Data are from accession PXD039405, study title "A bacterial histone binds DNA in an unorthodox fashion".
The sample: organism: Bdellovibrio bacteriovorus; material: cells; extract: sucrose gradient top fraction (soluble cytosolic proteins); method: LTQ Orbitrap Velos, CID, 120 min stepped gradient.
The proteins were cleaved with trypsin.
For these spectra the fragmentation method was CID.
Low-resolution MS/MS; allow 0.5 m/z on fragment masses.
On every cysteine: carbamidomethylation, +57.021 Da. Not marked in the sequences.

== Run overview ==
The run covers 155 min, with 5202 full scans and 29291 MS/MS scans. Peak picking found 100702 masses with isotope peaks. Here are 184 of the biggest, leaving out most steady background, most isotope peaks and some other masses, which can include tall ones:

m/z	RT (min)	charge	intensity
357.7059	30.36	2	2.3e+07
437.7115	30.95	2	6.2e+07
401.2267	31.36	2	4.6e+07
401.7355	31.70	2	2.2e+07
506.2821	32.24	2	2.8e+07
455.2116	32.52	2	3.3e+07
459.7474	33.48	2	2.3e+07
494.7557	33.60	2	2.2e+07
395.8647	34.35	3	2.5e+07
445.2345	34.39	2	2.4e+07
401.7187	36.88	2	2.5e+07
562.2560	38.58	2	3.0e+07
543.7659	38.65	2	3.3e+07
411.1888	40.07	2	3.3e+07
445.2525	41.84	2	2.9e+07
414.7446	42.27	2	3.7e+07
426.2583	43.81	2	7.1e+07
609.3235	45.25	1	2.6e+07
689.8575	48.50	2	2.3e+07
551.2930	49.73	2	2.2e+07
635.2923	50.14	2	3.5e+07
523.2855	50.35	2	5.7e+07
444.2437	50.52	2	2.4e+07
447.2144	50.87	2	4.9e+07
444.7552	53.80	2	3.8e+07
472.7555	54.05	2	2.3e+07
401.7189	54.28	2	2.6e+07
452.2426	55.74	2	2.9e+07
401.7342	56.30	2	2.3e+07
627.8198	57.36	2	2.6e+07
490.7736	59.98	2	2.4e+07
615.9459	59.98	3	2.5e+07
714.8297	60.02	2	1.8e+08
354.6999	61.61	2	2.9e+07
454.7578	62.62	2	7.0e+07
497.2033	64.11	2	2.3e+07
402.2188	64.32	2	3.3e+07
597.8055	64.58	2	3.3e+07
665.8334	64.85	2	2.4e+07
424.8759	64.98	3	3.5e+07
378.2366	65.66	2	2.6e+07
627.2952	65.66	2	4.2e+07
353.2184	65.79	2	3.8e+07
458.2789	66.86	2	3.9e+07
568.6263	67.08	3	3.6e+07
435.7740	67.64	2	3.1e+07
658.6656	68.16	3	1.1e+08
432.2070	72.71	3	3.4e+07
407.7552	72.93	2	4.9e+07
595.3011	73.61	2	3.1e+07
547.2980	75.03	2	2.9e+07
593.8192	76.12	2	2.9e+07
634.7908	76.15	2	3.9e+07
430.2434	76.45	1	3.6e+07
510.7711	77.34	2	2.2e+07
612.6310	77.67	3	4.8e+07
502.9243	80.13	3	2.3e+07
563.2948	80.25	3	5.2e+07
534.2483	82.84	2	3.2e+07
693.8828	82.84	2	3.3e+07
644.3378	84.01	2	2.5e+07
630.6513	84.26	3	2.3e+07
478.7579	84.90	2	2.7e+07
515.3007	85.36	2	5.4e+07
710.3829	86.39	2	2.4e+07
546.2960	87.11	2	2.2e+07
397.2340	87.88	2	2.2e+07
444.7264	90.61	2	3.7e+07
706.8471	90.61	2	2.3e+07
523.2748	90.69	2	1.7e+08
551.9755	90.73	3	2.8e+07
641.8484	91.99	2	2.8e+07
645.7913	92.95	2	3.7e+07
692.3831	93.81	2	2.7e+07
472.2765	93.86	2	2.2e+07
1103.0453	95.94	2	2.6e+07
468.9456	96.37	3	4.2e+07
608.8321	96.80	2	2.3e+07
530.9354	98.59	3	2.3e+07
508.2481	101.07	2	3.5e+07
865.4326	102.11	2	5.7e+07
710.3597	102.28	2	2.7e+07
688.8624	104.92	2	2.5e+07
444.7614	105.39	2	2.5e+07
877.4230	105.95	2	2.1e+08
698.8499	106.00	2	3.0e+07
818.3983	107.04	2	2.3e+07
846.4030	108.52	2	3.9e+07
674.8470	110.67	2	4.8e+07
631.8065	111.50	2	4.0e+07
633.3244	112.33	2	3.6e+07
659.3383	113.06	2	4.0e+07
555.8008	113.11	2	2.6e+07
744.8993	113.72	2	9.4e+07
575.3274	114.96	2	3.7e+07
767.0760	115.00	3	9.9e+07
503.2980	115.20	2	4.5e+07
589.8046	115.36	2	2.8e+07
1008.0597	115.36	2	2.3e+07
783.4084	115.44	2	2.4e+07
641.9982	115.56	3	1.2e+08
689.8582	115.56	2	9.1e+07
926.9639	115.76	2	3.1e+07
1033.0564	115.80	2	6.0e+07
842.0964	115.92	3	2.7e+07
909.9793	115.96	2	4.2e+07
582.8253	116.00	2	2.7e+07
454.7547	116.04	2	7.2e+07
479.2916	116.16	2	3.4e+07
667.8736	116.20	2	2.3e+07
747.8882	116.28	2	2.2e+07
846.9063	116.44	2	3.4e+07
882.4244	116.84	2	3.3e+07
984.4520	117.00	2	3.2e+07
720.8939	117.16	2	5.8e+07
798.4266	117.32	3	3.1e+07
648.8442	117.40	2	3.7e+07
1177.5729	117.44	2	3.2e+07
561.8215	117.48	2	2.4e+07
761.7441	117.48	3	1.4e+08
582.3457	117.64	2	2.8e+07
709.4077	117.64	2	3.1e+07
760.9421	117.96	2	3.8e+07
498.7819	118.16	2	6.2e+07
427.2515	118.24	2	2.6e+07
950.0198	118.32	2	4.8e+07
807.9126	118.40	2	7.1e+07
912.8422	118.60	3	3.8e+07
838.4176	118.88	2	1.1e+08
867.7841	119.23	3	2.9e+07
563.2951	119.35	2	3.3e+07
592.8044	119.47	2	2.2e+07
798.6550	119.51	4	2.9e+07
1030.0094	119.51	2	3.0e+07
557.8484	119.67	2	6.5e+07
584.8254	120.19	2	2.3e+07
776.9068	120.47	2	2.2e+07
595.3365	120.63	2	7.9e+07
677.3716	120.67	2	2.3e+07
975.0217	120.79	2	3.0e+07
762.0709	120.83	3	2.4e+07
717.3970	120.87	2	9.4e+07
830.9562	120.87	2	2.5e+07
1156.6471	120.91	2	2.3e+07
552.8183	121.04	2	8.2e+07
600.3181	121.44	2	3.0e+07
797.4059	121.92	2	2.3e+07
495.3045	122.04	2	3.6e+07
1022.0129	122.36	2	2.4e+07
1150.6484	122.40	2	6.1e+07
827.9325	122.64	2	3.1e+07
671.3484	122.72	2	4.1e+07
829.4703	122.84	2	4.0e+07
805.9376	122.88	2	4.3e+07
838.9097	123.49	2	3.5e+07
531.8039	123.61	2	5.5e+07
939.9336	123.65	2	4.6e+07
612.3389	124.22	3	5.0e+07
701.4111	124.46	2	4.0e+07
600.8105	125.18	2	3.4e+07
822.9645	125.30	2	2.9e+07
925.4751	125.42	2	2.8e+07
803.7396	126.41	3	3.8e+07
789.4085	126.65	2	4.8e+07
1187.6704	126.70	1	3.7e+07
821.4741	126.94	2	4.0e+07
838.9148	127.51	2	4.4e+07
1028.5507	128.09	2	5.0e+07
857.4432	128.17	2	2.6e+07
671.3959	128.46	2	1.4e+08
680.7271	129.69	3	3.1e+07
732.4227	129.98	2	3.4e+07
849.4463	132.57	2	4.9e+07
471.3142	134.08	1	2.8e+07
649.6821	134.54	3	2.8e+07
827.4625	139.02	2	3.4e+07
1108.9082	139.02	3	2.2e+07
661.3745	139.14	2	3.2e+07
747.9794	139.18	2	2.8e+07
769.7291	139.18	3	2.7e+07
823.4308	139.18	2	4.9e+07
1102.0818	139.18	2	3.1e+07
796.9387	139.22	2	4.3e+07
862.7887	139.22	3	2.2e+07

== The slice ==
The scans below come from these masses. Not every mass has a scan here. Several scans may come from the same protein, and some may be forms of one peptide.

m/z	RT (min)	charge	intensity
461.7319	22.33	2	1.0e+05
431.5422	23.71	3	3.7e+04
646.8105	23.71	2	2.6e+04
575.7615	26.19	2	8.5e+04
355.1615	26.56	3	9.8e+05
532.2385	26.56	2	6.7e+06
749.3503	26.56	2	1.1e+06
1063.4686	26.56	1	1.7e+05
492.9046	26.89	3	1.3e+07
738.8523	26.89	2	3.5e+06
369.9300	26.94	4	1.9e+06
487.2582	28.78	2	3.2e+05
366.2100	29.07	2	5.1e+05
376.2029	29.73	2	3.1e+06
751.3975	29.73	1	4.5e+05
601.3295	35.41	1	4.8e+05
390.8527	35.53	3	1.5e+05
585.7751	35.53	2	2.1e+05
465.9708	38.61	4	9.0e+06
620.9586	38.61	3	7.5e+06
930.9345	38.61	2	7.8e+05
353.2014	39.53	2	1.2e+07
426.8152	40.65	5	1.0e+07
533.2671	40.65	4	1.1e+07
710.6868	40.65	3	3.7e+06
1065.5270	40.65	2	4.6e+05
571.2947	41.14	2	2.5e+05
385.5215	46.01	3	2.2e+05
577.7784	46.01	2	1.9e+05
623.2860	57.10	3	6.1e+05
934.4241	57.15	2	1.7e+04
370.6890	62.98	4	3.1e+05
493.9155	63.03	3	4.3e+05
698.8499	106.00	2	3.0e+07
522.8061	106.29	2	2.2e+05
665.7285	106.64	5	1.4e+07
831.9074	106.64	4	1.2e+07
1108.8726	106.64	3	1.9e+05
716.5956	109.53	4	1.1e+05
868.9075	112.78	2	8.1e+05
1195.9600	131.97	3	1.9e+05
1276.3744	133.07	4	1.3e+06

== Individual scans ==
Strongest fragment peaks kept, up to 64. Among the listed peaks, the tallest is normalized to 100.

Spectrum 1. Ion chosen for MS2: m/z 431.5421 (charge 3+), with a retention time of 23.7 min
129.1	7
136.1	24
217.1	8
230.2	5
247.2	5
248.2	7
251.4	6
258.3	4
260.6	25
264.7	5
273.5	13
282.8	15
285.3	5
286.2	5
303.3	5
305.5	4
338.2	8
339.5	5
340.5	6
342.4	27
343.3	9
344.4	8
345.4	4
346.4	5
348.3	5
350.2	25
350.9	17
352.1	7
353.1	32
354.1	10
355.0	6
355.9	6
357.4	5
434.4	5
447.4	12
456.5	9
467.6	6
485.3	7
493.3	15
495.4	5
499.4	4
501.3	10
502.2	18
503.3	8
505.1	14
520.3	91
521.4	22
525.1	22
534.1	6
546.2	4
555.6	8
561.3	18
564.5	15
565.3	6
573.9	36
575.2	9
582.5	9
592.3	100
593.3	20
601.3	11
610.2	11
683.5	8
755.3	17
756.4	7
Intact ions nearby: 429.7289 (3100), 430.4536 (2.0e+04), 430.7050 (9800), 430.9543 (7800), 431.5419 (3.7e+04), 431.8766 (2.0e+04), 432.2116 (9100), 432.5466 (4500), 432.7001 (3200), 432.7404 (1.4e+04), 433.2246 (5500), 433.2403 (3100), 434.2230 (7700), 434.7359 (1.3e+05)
First choice: EDHEVYSGKTK
How sure: 0.95
Protein: Copper-containing nitrite reductase (Bd2608, Q6MK08)
Fragment ions:
* 129.1 = y1-H2O
* 136.1 = imm(Y)
* 230.2 = y2-H2O
* 248.2 = y2
* 260.6 = y5^2
* 342.4 = y6^2
* 456.5 = y8^2
* 493.3 = b4-H2O
* 520.3 = y5
* 521.4 = y5 13C
* 525.1 = y9^2
* 573.9 = b10^2
* 582.5 = y10^2
* 592.3 = b5-H2O
* 593.3 = b5-H2O 13C
* 610.2 = b5
* 683.5 = y6
* 755.3 = b6-H2O
* 756.4 = b6-H2O 13C

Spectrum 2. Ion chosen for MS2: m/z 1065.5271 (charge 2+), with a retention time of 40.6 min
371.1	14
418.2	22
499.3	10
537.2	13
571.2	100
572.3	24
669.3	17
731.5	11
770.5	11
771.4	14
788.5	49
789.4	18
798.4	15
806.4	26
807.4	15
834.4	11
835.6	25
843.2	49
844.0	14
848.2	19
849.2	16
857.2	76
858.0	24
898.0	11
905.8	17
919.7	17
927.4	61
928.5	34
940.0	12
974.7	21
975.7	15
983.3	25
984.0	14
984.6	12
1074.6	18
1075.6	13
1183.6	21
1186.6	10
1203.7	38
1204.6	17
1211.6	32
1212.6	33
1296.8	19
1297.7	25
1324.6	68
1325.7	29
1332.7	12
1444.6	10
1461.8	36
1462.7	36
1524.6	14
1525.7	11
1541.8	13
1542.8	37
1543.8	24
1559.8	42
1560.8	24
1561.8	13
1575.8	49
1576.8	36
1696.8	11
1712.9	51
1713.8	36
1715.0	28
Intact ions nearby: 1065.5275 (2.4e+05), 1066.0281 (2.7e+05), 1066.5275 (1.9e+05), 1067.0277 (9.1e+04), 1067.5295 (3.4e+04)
First choice: IREGDQVEFHLHNHPSSK
How sure: 0.99
Protein: Copper-containing nitrite reductase (Bd2608, Q6MK08)
Fragment ions:
* 418.2 = y4
* 571.2 = b5
* 572.3 = b5 13C
* 669.3 = y6
* 731.5 = b12^2
* 770.5 = a7
* 788.5 = b13^2 or y7-H2O
* 798.4 = b7
* 806.4 = y7
* 807.4 = y7 13C
* 857.2 = b14^2
* 927.4 = b8
* 928.5 = b8 13C
* 1074.6 = b9
* 1075.6 = b9 13C
* 1183.6 = a10
* 1186.6 = y10-NH3
* 1203.7 = y10
* 1204.6 = y10 13C
* 1211.6 = b10
* 1324.6 = b11
* 1325.7 = b11 13C
* 1332.7 = y11
* 1444.6 = b12-NH3
* 1461.8 = b12
* 1462.7 = b12 13C
* 1541.8 = y13-H2O
* 1542.8 = y13-NH3
* 1543.8 = y13-NH3 13C
* 1559.8 = y13
* 1560.8 = y13 13C
* 1575.8 = b13
* 1576.8 = b13 13C
* 1712.9 = b14
* 1713.8 = b14 13C

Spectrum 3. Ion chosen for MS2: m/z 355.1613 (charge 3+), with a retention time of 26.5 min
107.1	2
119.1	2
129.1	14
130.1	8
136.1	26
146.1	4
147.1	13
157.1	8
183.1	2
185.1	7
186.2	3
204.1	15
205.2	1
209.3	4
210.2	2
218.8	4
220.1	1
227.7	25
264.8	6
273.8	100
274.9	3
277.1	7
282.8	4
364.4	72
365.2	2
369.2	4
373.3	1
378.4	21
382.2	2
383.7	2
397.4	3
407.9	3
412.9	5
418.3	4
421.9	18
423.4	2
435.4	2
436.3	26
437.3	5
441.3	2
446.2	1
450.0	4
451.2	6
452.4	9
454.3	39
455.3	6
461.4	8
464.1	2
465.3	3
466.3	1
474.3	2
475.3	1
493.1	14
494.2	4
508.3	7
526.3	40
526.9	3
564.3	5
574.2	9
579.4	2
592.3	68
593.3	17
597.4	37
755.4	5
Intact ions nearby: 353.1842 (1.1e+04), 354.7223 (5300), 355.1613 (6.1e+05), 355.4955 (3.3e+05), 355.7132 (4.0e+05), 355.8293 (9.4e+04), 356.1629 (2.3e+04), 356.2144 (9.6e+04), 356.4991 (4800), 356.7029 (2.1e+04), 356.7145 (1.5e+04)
First choice: EDHEVYSGK
How sure: 0.99
Protein: Copper-containing nitrite reductase (Bd2608, Q6MK08)
Fragment ions:
* 129.1 = y1-H2O
* 136.1 = imm(Y)
* 147.1 = y1
* 204.1 = y2
* 227.7 = y4^2
* 273.8 = y7^3
* 277.1 = y5^2
* 378.4 = b6-H2O^2
* 382.2 = b3
* 421.9 = b7-H2O^2
* 436.3 = y4-H2O
* 437.3 = y4-H2O 13C
* 454.3 = y4
* 455.3 = y4 13C
* 493.1 = b4-H2O
* 494.2 = b4-H2O 13C
* 592.3 = b5-H2O
* 593.3 = b5-H2O 13C

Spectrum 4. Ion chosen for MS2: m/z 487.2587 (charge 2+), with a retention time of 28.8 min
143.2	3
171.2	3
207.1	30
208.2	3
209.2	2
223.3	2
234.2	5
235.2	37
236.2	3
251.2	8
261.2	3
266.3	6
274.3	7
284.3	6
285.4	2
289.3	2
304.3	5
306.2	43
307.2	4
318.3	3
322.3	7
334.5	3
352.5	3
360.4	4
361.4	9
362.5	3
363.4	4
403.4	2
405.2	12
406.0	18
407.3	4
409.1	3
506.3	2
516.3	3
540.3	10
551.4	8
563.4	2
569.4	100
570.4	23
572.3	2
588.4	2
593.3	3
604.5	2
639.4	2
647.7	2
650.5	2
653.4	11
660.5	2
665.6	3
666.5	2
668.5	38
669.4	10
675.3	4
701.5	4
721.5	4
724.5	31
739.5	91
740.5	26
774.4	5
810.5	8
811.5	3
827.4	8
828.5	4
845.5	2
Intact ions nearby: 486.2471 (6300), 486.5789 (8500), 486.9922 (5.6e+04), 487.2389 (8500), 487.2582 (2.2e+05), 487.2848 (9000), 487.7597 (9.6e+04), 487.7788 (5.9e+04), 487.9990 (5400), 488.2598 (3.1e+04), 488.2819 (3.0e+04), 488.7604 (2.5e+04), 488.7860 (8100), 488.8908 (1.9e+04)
First choice: YAAVTSPHK
How sure: 0.99
Protein: Shikimate synthase (aroK, Q6MHP6)
Fragment ions:
* 207.1 = a2
* 235.2 = b2
* 266.3 = y2-H2O
* 284.3 = y2
* 306.2 = b3
* 361.4 = y7-H2O^2
* 363.4 = y3-H2O
* 405.2 = b4
* 406.0 = y8^2
* 506.3 = b5
* 551.4 = y5-H2O
* 569.4 = y5
* 570.4 = y5 13C
* 593.3 = b6
* 650.5 = y6-H2O
* 668.5 = y6
* 669.4 = y6 13C
* 721.5 = y7-H2O
* 739.5 = y7
* 740.5 = y7 13C
* 810.5 = y8
* 811.5 = y8 13C
* 827.4 = b8
* 828.5 = b8 13C

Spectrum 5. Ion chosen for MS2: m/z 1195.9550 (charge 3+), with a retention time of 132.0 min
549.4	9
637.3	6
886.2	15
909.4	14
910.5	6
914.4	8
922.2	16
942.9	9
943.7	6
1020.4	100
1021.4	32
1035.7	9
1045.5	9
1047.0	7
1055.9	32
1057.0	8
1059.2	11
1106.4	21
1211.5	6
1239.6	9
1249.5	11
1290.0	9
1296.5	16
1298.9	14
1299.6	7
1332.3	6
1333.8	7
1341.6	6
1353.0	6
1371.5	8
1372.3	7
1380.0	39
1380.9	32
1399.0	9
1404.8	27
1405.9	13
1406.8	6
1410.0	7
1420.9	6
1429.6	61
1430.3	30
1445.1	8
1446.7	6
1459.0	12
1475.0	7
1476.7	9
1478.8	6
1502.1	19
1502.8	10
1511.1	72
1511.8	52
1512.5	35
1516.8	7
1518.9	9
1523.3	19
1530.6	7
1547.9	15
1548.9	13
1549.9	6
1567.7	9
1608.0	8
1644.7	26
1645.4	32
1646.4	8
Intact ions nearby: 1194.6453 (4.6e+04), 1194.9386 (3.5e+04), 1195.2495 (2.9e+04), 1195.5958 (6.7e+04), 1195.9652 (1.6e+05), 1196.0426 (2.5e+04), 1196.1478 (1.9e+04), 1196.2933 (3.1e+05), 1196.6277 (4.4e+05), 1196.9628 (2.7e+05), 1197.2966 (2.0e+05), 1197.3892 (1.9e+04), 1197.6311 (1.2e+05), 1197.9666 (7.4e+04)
First choice: ALNPGLYIYHCATAPVGMHIANGMYGLILVEPK isolated at M+2
How sure: 0.65
Could also be: ALNPGLYIYHCATAPVGMHIAN[Deamidated]GMYGLILVEPK isolated at M+1 (0.10)
The 1 Da shift has two readings: isotope or deamidation.
Protein: a variant or close relative of Copper-containing nitrite reductase (Bd2608, Q6MK08), if the peptide is right
Fragment ions, assuming the first:
* 549.4 = b6-NH3
* 922.2 = y17^2
* 1020.4 = y19^2
* 1055.9 = y20^2
* 1106.4 = y21^2
* 1211.5 = b23^2
* 1290.0 = y24^2
* 1333.8 = y12
* 1404.8 = y13
* 1405.9 = y13 13C
* 1446.7 = a13
* 1547.9 = b29-H2O^2

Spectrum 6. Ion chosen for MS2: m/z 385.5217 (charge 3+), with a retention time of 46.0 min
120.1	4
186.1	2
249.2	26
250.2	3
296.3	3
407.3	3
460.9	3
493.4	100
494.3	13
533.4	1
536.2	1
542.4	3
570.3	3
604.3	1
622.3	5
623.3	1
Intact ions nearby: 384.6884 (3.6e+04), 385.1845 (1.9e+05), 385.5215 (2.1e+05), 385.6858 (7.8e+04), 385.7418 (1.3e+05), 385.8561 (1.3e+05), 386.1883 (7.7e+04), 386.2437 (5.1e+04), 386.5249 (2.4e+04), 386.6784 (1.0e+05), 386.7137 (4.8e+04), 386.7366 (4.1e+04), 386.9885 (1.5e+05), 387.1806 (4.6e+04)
First choice: AYRDLEMEK
How sure: 0.90
Protein: Fumarate hydratase class I (fumB, Q6ML67)
Fragment ions:
* 407.3 = y3
* 460.9 = y7^2
* 536.2 = y4
* 542.4 = y8^2

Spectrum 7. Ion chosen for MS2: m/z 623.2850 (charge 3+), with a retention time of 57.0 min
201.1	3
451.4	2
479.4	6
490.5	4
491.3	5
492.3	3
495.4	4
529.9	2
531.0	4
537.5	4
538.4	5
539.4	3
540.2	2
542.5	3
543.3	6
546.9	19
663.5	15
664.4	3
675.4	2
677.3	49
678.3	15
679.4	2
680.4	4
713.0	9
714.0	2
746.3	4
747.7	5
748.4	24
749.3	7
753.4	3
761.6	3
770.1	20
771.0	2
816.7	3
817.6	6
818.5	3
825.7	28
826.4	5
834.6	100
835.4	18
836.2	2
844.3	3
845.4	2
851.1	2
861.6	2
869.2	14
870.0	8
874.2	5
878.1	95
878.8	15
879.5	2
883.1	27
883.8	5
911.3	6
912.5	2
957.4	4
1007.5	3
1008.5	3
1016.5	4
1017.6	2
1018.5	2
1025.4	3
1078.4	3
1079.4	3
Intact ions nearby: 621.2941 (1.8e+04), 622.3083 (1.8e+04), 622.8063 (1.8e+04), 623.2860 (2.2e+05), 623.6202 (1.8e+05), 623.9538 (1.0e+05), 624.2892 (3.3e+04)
First choice: LSENVHYNYAGEQESK
How sure: 0.99
Protein: Uncharacterized protein (Bd3030, Q6MIW5)
Fragment ions:
* 201.1 = b2
* 479.4 = b8^2
* 491.3 = y4
* 543.3 = b5
* 663.5 = y11^2
* 677.3 = y6
* 678.3 = y6 13C
* 713.0 = y12^2
* 748.4 = y7
* 749.3 = y7 13C
* 753.4 = b13^2
* 770.1 = y13^2
* 825.7 = y14-H2O^2
* 834.6 = y14^2
* 861.6 = b15^2
* 869.2 = y15-H2O^2
* 878.1 = y15^2
* 911.3 = y8
* 912.5 = y8 13C
* 957.4 = b8
* 1007.5 = y9-H2O
* 1025.4 = y9

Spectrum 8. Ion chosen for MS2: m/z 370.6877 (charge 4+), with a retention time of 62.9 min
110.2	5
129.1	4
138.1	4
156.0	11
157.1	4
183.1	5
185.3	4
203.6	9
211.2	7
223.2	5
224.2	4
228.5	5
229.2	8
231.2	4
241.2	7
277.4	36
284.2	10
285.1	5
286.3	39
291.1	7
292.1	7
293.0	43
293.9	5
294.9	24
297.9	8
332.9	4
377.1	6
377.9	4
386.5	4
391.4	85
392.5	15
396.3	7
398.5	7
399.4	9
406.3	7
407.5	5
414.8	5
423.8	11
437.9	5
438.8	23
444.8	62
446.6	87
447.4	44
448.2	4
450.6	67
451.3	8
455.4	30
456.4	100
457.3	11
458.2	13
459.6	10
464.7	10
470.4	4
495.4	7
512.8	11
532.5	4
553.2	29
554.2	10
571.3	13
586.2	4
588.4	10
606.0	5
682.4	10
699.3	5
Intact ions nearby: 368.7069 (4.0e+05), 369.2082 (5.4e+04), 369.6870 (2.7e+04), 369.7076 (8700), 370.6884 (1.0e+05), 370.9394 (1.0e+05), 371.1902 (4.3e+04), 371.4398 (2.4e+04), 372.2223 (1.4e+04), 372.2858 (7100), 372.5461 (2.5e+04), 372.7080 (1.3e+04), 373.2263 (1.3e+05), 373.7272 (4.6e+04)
Compared with scan 2, the neutral mass is about 650.32 Da lighter. Recurring here: that scan's b5. Moved by the same mass: scan 2's y7 to 156.0 (y1 here), y10 to 553.2 (y4 here), y11 to 682.4 (y5 here).
First choice: IREGDQVEFHLH
How sure: 0.99
Protein: Copper-containing nitrite reductase (Bd2608, Q6MK08)
Fragment ions:
* 110.2 = imm(H)
* 138.1 = y1-H2O
* 156.0 = y1
* 203.6 = y3^2
* 286.3 = b5^2
* 391.4 = y6^2
* 406.3 = y3
* 455.4 = y7^2 or b8-H2O^2
* 456.4 = y11^3 or b4
* 464.7 = b8^2
* 512.8 = y8^2
* 553.2 = y4
* 571.3 = b5
* 682.4 = y5
* 699.3 = b6

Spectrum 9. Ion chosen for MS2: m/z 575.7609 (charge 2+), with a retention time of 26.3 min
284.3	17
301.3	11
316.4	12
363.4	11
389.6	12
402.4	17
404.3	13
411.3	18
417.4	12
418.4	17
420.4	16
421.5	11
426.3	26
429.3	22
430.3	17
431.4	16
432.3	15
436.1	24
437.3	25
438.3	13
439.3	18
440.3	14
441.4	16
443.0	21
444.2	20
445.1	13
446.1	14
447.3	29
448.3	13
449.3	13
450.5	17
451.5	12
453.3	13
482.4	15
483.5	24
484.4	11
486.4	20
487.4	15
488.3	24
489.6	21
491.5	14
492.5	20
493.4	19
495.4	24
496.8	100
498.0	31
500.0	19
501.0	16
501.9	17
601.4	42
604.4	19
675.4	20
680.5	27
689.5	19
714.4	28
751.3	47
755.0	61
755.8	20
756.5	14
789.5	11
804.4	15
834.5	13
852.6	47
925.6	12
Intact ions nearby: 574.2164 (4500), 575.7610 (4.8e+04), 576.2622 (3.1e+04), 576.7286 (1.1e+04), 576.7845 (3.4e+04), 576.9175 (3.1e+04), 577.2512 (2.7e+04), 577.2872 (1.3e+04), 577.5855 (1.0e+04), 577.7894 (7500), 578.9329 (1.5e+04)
First choice: not identified

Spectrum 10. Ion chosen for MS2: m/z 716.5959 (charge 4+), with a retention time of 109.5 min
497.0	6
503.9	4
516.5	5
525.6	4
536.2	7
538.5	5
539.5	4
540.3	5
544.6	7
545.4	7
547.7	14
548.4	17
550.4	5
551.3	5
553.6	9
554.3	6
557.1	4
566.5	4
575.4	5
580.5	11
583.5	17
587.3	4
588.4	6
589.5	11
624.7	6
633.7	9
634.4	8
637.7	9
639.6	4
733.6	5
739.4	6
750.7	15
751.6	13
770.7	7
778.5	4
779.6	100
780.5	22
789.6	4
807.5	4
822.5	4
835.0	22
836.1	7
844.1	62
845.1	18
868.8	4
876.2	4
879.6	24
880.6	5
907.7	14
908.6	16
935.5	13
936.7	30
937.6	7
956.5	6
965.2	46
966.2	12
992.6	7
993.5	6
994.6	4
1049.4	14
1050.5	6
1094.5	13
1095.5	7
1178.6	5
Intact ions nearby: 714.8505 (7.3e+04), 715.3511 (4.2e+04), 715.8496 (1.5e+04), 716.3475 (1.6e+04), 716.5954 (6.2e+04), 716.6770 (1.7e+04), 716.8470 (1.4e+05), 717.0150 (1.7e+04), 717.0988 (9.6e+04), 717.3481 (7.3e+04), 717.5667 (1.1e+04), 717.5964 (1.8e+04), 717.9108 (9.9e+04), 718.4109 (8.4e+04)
First choice: IDLHAVTGQGGGAEGSFTAPGHSSTFSFK
How sure: 0.90
Protein: Copper-containing nitrite reductase (Bd2608, Q6MK08)
Fragment ions:
* 547.7 = y10^2
* 583.5 = y11^2
* 589.5 = b13^2
* 750.7 = y14^2 or b7
* 779.6 = y15^2 or b25^3
* 807.5 = b8
* 835.0 = y16-H2O^2
* 844.1 = y16^2
* 879.6 = y17^2
* 907.7 = y18^2
* 935.5 = b9
* 936.7 = y19^2
* 965.2 = y20^2
* 992.6 = b10
* 1049.4 = b11
* 1050.5 = b11 13C
* 1094.5 = y10
* 1095.5 = y10 13C

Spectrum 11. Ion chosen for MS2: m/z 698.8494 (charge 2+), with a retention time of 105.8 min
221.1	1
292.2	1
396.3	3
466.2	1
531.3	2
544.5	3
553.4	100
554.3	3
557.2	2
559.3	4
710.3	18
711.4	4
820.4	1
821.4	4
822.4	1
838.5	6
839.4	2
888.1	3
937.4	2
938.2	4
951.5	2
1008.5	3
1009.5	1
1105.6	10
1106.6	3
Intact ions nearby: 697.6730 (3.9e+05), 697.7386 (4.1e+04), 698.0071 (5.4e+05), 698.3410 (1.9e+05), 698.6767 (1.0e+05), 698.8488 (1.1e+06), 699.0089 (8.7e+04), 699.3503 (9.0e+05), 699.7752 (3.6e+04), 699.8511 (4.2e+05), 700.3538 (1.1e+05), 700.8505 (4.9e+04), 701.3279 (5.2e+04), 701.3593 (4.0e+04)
First choice: YGAPGLQPFSMTK
How sure: 0.99
Protein: Copper-containing nitrite reductase (Bd2608, Q6MK08)
Fragment ions:
* 221.1 = b2
* 292.2 = b3
* 466.2 = y4
* 544.5 = y10-H2O^2
* 553.4 = y10^2
* 559.3 = b6
* 710.3 = y6
* 711.4 = y6 13C
* 820.4 = y7-H2O
* 821.4 = y7-NH3
* 822.4 = y7-NH3 13C
* 838.5 = y7
* 839.4 = y7 13C
* 951.5 = y8
* 1008.5 = y9
* 1009.5 = y9 13C
* 1105.6 = y10
* 1106.6 = y10 13C

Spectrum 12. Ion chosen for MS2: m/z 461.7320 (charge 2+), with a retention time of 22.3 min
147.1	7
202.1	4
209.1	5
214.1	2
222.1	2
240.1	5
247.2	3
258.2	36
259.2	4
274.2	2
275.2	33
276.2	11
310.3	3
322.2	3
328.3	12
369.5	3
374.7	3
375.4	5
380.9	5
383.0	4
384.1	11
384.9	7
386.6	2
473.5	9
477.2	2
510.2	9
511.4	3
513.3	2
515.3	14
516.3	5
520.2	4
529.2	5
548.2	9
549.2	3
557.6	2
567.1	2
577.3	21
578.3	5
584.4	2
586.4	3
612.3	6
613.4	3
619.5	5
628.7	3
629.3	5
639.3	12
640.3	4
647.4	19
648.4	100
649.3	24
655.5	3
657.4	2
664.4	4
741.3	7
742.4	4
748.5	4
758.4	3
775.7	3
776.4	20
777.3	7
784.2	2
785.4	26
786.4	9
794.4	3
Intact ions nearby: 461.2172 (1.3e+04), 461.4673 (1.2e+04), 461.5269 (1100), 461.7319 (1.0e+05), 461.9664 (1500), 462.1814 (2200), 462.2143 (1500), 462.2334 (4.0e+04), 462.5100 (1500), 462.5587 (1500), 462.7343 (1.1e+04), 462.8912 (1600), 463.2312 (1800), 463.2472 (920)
First choice: HHAMAVEK
How sure: 0.99
Protein: Shikimate synthase (aroK, Q6MHP6)
Fragment ions:
* 147.1 = y1
* 247.2 = a2
* 258.2 = y2-H2O
* 275.2 = b2
* 276.2 = y2
* 328.3 = b3-H2O
* 477.2 = b4
* 520.2 = a5
* 548.2 = b5
* 549.2 = b5 13C
* 577.3 = y5
* 578.3 = y5 13C
* 629.3 = b6-H2O
* 647.4 = b6
* 648.4 = y6
* 649.3 = y6 13C
* 758.4 = b7-H2O
* 776.4 = b7
* 777.3 = b7 13C
* 785.4 = y7
* 786.4 = y7 13C

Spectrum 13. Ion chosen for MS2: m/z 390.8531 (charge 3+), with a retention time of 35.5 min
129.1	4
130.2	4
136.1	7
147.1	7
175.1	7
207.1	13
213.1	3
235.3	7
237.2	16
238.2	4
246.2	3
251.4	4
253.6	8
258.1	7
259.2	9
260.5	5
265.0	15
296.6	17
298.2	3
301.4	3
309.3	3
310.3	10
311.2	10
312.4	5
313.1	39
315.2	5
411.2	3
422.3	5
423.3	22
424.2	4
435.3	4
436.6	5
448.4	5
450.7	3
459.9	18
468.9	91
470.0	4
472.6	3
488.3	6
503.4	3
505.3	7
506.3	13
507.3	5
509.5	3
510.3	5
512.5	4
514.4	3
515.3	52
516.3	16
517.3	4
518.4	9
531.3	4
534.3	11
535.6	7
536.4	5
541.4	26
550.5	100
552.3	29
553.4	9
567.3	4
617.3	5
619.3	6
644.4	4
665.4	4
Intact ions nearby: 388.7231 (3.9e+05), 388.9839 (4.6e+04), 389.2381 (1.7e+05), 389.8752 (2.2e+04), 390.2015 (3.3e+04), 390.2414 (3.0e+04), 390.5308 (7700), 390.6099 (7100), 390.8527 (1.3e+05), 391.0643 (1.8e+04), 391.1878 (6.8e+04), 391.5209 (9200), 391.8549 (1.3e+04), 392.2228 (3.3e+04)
Against scan 6, this peptide measures about 15.99 Da heavier. Shifted by that mass, divided by the ion's charge: that scan's y3 to 423.3, y4 to 552.3, y7^2 to 468.9, y8^2 to 550.5.
First choice: AYRDLEM[Oxidation]EK
How sure: 0.99
Protein: Fumarate hydratase class I (fumB, Q6ML67)
Fragment ions:
* 136.1 = imm(Y)
* 207.1 = a2
* 259.2 = y2-NH3
* 310.3 = b5^2
* 313.1 = y7^3
* 423.3 = y3
* 424.2 = y3 13C
* 459.9 = y7-H2O^2
* 468.9 = y7^2
* 506.3 = b4
* 507.3 = b4 13C
* 541.4 = y8-H2O^2
* 550.5 = y8^2
* 552.3 = y4
* 553.4 = y4 13C
* 619.3 = b5
* 665.4 = y5

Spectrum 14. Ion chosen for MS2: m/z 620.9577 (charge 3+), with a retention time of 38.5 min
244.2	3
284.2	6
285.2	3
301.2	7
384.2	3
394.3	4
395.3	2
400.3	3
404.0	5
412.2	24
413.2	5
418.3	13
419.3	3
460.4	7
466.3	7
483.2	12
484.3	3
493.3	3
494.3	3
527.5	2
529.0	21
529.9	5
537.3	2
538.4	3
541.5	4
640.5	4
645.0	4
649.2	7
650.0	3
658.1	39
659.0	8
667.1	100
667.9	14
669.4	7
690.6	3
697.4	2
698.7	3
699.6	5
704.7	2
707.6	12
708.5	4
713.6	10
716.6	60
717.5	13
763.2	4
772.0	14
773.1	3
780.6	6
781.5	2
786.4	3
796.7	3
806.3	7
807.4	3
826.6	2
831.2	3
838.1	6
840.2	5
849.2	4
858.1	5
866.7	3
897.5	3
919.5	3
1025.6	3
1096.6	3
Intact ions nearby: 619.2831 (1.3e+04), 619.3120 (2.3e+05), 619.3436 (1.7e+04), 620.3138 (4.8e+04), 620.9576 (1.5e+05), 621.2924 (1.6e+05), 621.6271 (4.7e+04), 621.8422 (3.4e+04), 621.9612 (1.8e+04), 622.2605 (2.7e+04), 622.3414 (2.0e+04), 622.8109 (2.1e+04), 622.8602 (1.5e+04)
Compared with scan 2, this peptide measures about 269.19 Da lighter. Shared peaks include that scan's y4, y6 and y7. Shifted by that mass: scan 2's b8 to 658.1 (b6 here).
First choice: EGDQVEFHLHNHPSSK
How sure: 0.99
Protein: Copper-containing nitrite reductase (Bd2608, Q6MK08)
Fragment ions:
* 412.2 = b4-H2O
* 413.2 = b4-H2O 13C
* 418.3 = y4
* 419.3 = y4 13C
* 529.0 = y9^2 or b5
* 658.1 = b6
* 659.0 = b6 13C
* 667.1 = y11^2
* 669.4 = y6
* 707.6 = y12-H2O^2 or y12-NH3^2
* 713.6 = b12-H2O^2
* 716.6 = y12^2
* 806.3 = y7
* 807.4 = y7 13C
* 919.5 = y8

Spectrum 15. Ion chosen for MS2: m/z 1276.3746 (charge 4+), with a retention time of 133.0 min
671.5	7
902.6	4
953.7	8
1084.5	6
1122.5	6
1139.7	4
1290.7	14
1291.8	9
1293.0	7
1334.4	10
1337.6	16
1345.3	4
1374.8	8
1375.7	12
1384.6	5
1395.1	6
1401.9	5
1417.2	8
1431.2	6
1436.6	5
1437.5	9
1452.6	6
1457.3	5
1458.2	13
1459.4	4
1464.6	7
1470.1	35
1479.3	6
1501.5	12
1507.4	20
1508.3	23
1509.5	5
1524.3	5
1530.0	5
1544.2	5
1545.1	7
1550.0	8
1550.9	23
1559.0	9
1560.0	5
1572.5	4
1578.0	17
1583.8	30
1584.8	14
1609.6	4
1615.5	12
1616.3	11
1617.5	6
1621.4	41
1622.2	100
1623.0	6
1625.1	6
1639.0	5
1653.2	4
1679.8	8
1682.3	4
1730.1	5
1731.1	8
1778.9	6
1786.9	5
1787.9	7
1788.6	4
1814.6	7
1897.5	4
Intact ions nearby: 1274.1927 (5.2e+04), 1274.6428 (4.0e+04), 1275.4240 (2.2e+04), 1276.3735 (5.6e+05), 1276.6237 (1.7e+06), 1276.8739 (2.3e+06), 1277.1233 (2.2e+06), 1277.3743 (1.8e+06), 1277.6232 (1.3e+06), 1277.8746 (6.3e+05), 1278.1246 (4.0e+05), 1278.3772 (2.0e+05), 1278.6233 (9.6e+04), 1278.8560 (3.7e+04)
First choice: no confident match

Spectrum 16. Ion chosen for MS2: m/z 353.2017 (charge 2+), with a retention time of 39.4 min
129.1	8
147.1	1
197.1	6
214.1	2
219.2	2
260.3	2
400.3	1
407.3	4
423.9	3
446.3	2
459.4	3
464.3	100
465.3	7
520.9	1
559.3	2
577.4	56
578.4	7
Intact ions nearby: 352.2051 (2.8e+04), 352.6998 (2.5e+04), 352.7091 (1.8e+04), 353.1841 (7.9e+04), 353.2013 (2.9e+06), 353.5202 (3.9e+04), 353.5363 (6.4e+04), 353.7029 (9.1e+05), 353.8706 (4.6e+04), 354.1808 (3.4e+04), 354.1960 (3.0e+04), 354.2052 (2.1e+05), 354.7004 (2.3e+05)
First choice: GAIGM[Oxidation]LK
How sure: 0.70
Could also be: GALGM[Oxidation]LK (0.25)
I/L variants: identical fragment masses.
Protein: Copper-containing nitrite reductase (Bd2608, Q6MK08)
Fragment ions, assuming the first:
* 214.1 = a3
* 260.3 = y2
* 407.3 = y3
* 464.3 = y4
* 465.3 = y4 13C
* 559.3 = b6
* 577.4 = y5
* 578.4 = y5 13C

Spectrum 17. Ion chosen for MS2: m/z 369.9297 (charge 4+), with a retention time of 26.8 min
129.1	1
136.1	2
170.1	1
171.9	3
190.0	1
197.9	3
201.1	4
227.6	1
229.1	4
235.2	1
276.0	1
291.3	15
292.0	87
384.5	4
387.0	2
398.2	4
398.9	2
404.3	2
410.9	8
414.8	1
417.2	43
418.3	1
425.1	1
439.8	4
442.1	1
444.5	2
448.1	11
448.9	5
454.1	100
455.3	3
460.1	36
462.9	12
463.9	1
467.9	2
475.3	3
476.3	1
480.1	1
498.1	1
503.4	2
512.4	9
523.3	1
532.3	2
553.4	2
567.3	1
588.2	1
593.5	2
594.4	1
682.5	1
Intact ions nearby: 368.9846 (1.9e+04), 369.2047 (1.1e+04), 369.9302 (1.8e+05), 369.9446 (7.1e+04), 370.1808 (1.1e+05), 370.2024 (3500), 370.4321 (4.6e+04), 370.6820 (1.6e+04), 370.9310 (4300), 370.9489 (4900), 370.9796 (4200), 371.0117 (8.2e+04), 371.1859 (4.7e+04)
First choice: VEGKEDHEVYSGK
How sure: 0.99
Protein: Copper-containing nitrite reductase (Bd2608, Q6MK08)
Fragment ions:
* 201.1 = a2
* 229.1 = b2
* 291.3 = y3
* 417.2 = y11^3
* 454.1 = y4
* 455.3 = y4 13C
* 460.1 = y12^3
* 462.9 = b8^2
* 467.9 = y8^2
* 512.4 = b9^2

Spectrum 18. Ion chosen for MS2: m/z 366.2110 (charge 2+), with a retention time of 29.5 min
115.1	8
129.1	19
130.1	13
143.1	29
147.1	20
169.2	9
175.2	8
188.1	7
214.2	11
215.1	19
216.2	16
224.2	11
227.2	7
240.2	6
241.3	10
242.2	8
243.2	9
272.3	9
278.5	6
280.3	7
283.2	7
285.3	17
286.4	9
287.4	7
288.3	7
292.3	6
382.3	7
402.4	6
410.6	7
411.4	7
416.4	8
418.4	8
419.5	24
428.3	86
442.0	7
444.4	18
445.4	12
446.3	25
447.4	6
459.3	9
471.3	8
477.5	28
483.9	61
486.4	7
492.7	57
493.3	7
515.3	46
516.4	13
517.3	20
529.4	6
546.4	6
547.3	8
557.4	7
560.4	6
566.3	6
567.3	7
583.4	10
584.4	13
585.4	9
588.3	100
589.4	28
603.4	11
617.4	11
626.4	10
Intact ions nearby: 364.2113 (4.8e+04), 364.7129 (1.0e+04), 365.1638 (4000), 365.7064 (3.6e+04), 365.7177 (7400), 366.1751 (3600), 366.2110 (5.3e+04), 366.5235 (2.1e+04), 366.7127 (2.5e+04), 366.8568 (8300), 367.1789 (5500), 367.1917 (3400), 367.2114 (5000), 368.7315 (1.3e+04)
First choice: no reliable match

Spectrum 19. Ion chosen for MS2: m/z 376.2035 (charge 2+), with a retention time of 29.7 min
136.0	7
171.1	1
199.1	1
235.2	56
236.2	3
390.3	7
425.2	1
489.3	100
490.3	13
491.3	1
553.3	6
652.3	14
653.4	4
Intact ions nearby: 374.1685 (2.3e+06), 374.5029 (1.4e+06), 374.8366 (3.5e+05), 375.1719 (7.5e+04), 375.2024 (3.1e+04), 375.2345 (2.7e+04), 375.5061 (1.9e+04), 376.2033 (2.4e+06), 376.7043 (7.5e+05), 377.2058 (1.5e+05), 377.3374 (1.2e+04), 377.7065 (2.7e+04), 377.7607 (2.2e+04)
First choice: VYVEGGK
How sure: 0.99
Protein: Copper-containing nitrite reductase (Bd2608, Q6MK08)
Fragment ions:
* 136.0 = imm(Y)
* 235.2 = a2
* 390.3 = y4
* 489.3 = y5
* 490.3 = y5 13C
* 652.3 = y6
* 653.4 = y6 13C

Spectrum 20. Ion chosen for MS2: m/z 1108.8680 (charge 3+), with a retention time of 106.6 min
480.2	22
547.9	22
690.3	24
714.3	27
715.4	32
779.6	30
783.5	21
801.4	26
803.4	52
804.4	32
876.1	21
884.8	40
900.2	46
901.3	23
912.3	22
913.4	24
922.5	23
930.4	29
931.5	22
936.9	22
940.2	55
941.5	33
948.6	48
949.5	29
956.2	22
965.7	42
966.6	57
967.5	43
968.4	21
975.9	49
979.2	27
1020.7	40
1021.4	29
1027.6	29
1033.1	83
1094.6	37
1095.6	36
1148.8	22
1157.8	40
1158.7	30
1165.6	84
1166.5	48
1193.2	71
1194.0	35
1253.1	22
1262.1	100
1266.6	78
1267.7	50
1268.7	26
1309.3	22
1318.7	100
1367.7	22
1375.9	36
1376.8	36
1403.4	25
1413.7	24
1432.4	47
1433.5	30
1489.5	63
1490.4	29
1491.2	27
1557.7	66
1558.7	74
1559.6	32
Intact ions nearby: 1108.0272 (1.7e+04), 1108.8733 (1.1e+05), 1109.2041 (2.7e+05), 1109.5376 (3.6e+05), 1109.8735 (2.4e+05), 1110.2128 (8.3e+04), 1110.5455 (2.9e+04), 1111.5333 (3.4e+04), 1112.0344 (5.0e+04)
Against scan 10, this peptide measures about 461.23 Da heavier. Recurring here: scan 10's y10, y10^2 and y19^2.
First choice: LPHNIDLHAVTGQGGGAEGSFTAPGHSSTFSFK
How sure: 0.99
Protein: Copper-containing nitrite reductase (Bd2608, Q6MK08)
Fragment ions:
* 547.9 = y10^2
* 690.3 = b6
* 779.6 = y15^2
* 803.4 = y7 or b7
* 884.8 = b18^2
* 913.4 = b19^2
* 922.5 = b8-H2O or y8-H2O
* 936.9 = y19^2
* 1021.4 = b21-NH3^2 or b21-H2O^2
* 1094.6 = y10
* 1157.8 = y24^2
* 1165.6 = y11
* 1166.5 = y11 13C
* 1193.2 = y25^2 or b25^2
* 1266.6 = y12
* 1267.7 = y12 13C
* 1309.3 = y27-H2O^2
* 1375.9 = y28^2
* 1413.7 = y13
* 1432.4 = y29^2
* 1489.5 = y30^2
* 1557.7 = y15
* 1558.7 = y15 13C

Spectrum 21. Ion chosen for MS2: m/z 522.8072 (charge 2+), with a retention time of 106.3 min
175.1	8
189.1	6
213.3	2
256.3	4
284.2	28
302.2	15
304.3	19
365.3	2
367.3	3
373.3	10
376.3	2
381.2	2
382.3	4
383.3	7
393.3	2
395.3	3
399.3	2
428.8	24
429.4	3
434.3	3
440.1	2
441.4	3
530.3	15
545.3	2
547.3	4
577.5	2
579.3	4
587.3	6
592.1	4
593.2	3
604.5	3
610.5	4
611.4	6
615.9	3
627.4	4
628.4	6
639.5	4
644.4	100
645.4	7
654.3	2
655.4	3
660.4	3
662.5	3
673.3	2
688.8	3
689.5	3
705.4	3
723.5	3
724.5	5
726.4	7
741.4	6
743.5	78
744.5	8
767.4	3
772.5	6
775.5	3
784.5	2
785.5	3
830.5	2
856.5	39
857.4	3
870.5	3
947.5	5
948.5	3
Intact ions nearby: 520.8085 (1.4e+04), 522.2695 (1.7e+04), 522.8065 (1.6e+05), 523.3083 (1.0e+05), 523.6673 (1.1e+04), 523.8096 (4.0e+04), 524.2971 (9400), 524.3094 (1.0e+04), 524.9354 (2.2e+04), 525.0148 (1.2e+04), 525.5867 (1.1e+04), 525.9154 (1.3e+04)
First choice: STIVNLLER
How sure: 0.99
Protein: ABC transporter (B9G79_17505, A0A1Z3NCP7)
Fragment ions:
* 175.1 = y1
* 189.1 = b2
* 284.2 = b3-H2O
* 302.2 = b3
* 304.3 = y2
* 373.3 = a4
* 383.3 = b4-H2O
* 399.3 = y3-H2O
* 428.8 = y7^2
* 530.3 = y4
* 610.5 = b6-H2O
* 611.4 = b6-NH3
* 627.4 = y5-NH3
* 628.4 = b6
* 644.4 = y5
* 645.4 = y5 13C
* 723.5 = b7-H2O
* 724.5 = b7-NH3
* 726.4 = y6-NH3
* 741.4 = b7
* 743.5 = y6
* 744.5 = y6 13C
* 856.5 = y7
* 857.4 = y7 13C
* 870.5 = b8

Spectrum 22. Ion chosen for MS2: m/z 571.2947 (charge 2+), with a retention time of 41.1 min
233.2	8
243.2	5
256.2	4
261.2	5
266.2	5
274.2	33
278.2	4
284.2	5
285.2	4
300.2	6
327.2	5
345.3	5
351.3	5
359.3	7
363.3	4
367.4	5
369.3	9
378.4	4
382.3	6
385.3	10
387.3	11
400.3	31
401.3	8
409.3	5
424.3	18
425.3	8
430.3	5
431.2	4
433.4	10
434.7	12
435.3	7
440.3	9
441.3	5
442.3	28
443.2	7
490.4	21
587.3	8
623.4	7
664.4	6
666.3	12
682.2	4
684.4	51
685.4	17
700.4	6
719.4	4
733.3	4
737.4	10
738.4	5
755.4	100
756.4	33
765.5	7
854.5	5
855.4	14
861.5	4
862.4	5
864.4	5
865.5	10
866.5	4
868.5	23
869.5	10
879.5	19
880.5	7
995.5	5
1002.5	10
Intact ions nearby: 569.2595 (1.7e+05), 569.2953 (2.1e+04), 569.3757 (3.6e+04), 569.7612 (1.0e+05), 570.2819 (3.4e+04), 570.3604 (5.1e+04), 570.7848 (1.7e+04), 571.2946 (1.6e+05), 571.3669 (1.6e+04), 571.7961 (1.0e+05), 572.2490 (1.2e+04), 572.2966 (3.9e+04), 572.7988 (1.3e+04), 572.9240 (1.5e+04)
First choice: SGEIAEIGTHK
How sure: 0.99
Protein: ABC transporter (B9G79_17505, A0A1Z3NCP7)
Fragment ions:
* 256.2 = b3-H2O
* 266.2 = y2-H2O
* 274.2 = b3
* 278.2 = y5^2
* 284.2 = y2
* 359.3 = a4
* 369.3 = b4-H2O
* 378.4 = y7^2
* 385.3 = y3
* 387.3 = b4
* 424.3 = y4-H2O
* 430.3 = a5
* 434.7 = y8^2
* 440.3 = b5-H2O
* 442.3 = y4
* 443.2 = y4 13C
* 490.4 = y9-H2O^2
* 587.3 = b6
* 666.3 = y6-H2O
* 684.4 = y6
* 685.4 = y6 13C
* 700.4 = b7
* 737.4 = y7-H2O
* 755.4 = y7
* 756.4 = y7 13C
* 868.5 = y8
* 869.5 = y8 13C
* 995.5 = b10

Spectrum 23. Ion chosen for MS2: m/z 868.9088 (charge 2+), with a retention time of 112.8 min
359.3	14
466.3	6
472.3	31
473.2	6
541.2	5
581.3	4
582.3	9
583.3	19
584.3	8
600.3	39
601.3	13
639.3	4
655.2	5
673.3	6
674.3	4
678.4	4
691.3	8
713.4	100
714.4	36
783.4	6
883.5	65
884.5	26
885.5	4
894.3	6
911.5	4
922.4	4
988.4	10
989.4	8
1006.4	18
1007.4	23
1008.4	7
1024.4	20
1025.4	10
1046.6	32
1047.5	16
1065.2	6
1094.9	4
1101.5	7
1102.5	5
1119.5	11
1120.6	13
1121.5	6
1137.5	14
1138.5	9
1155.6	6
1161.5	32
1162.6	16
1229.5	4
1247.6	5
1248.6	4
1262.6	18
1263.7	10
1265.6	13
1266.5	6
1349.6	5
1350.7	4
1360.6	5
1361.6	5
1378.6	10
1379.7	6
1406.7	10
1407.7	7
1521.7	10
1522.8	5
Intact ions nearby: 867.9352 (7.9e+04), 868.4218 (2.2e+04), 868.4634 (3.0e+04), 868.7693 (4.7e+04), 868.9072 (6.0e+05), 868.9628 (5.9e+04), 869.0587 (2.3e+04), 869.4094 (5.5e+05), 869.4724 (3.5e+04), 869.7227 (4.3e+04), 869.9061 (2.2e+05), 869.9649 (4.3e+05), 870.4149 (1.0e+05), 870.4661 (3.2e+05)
First choice: not identified

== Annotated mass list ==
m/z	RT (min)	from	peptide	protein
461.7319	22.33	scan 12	HHAMAVEK	aroK
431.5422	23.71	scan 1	EDHEVYSGKTK	Copper-containing nitrite reductase (Q6MK08)
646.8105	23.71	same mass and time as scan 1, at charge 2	EDHEVYSGKTK	Copper-containing nitrite reductase (Q6MK08)
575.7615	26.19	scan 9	unknown	-
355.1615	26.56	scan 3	EDHEVYSGK	Copper-containing nitrite reductase (Q6MK08)
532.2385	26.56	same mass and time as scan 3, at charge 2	EDHEVYSGK	Copper-containing nitrite reductase (Q6MK08)
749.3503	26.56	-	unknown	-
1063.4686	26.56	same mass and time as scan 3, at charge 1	EDHEVYSGK	Copper-containing nitrite reductase (Q6MK08)
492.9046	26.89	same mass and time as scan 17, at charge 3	VEGKEDHEVYSGK	Copper-containing nitrite reductase (Q6MK08)
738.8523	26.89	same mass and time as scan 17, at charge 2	VEGKEDHEVYSGK	Copper-containing nitrite reductase (Q6MK08)
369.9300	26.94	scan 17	VEGKEDHEVYSGK	Copper-containing nitrite reductase (Q6MK08)
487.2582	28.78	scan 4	YAAVTSPHK	aroK
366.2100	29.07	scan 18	unknown	-
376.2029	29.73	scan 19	VYVEGGK	Copper-containing nitrite reductase (Q6MK08)
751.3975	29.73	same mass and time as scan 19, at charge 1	VYVEGGK	Copper-containing nitrite reductase (Q6MK08)
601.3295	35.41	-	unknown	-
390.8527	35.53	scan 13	AYRDLEM[Oxidation]EK	fumB
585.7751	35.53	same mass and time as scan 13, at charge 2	AYRDLEM[Oxidation]EK	fumB
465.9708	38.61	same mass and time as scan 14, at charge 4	EGDQVEFHLHNHPSSK	Copper-containing nitrite reductase (Q6MK08)
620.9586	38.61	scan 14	EGDQVEFHLHNHPSSK	Copper-containing nitrite reductase (Q6MK08)
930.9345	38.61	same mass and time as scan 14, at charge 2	EGDQVEFHLHNHPSSK	Copper-containing nitrite reductase (Q6MK08)
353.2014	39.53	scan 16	GAIGM[Oxidation]LK (I or L uncertain)	Copper-containing nitrite reductase (Q6MK08)
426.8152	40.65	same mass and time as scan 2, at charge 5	IREGDQVEFHLHNHPSSK	Copper-containing nitrite reductase (Q6MK08)
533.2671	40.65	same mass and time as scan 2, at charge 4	IREGDQVEFHLHNHPSSK	Copper-containing nitrite reductase (Q6MK08)
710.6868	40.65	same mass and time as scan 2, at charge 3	IREGDQVEFHLHNHPSSK	Copper-containing nitrite reductase (Q6MK08)
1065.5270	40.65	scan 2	IREGDQVEFHLHNHPSSK	Copper-containing nitrite reductase (Q6MK08)
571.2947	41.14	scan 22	SGEIAEIGTHK	ABC transporter (A0A1Z3NCP7)
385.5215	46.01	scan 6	AYRDLEMEK	fumB
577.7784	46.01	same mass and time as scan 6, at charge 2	AYRDLEMEK	fumB
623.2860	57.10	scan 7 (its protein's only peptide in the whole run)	LSENVHYNYAGEQESK	Uncharacterized protein (Q6MIW5) (rests on one peptide)
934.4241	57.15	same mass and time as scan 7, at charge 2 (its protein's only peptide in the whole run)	LSENVHYNYAGEQESK	Uncharacterized protein (Q6MIW5) (rests on one peptide)
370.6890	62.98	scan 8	IREGDQVEFHLH	Copper-containing nitrite reductase (Q6MK08)
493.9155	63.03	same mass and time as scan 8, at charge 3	IREGDQVEFHLH	Copper-containing nitrite reductase (Q6MK08)
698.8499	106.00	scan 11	YGAPGLQPFSMTK	Copper-containing nitrite reductase (Q6MK08)
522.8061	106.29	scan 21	STIVNLLER	ABC transporter (A0A1Z3NCP7)
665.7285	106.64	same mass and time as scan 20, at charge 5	LPHNIDLHAVTGQGGGAEGSFTAPGHSSTFSFK	Copper-containing nitrite reductase (Q6MK08)
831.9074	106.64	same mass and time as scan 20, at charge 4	LPHNIDLHAVTGQGGGAEGSFTAPGHSSTFSFK	Copper-containing nitrite reductase (Q6MK08)
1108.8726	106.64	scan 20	LPHNIDLHAVTGQGGGAEGSFTAPGHSSTFSFK	Copper-containing nitrite reductase (Q6MK08)
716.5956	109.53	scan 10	IDLHAVTGQGGGAEGSFTAPGHSSTFSFK	Copper-containing nitrite reductase (Q6MK08)
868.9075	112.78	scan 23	unknown	-
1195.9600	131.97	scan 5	ALNPGLYIYHCATAPVGMHIANGMYGLILVEPK isolated at M+2 (uncertain)	a variant or close relative of Copper-containing nitrite reductase (Q6MK08), if the peptide is right
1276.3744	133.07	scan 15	unknown	-

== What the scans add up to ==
- Scans 1, 2, 3, 8, 10, 11, 14, 16, 17, 19 and 20: 11 peptides of Copper-containing nitrite reductase (Bd2608, Q6MK08). These scans cover residues 89-139, 195-207, 264-270 and 313-334 of its 471 residues. Scan 5 may belong here too.
- Scans 4 and 12: 2 peptides of Shikimate synthase (aroK, Q6MHP6). These scans cover residues 156-163 and 433-441 of its 608 residues.
- Scans 21 and 22: 2 peptides of ABC transporter (B9G79_17505, A0A1Z3NCP7). These scans cover residues 376-384 and 545-555 of its 573 residues.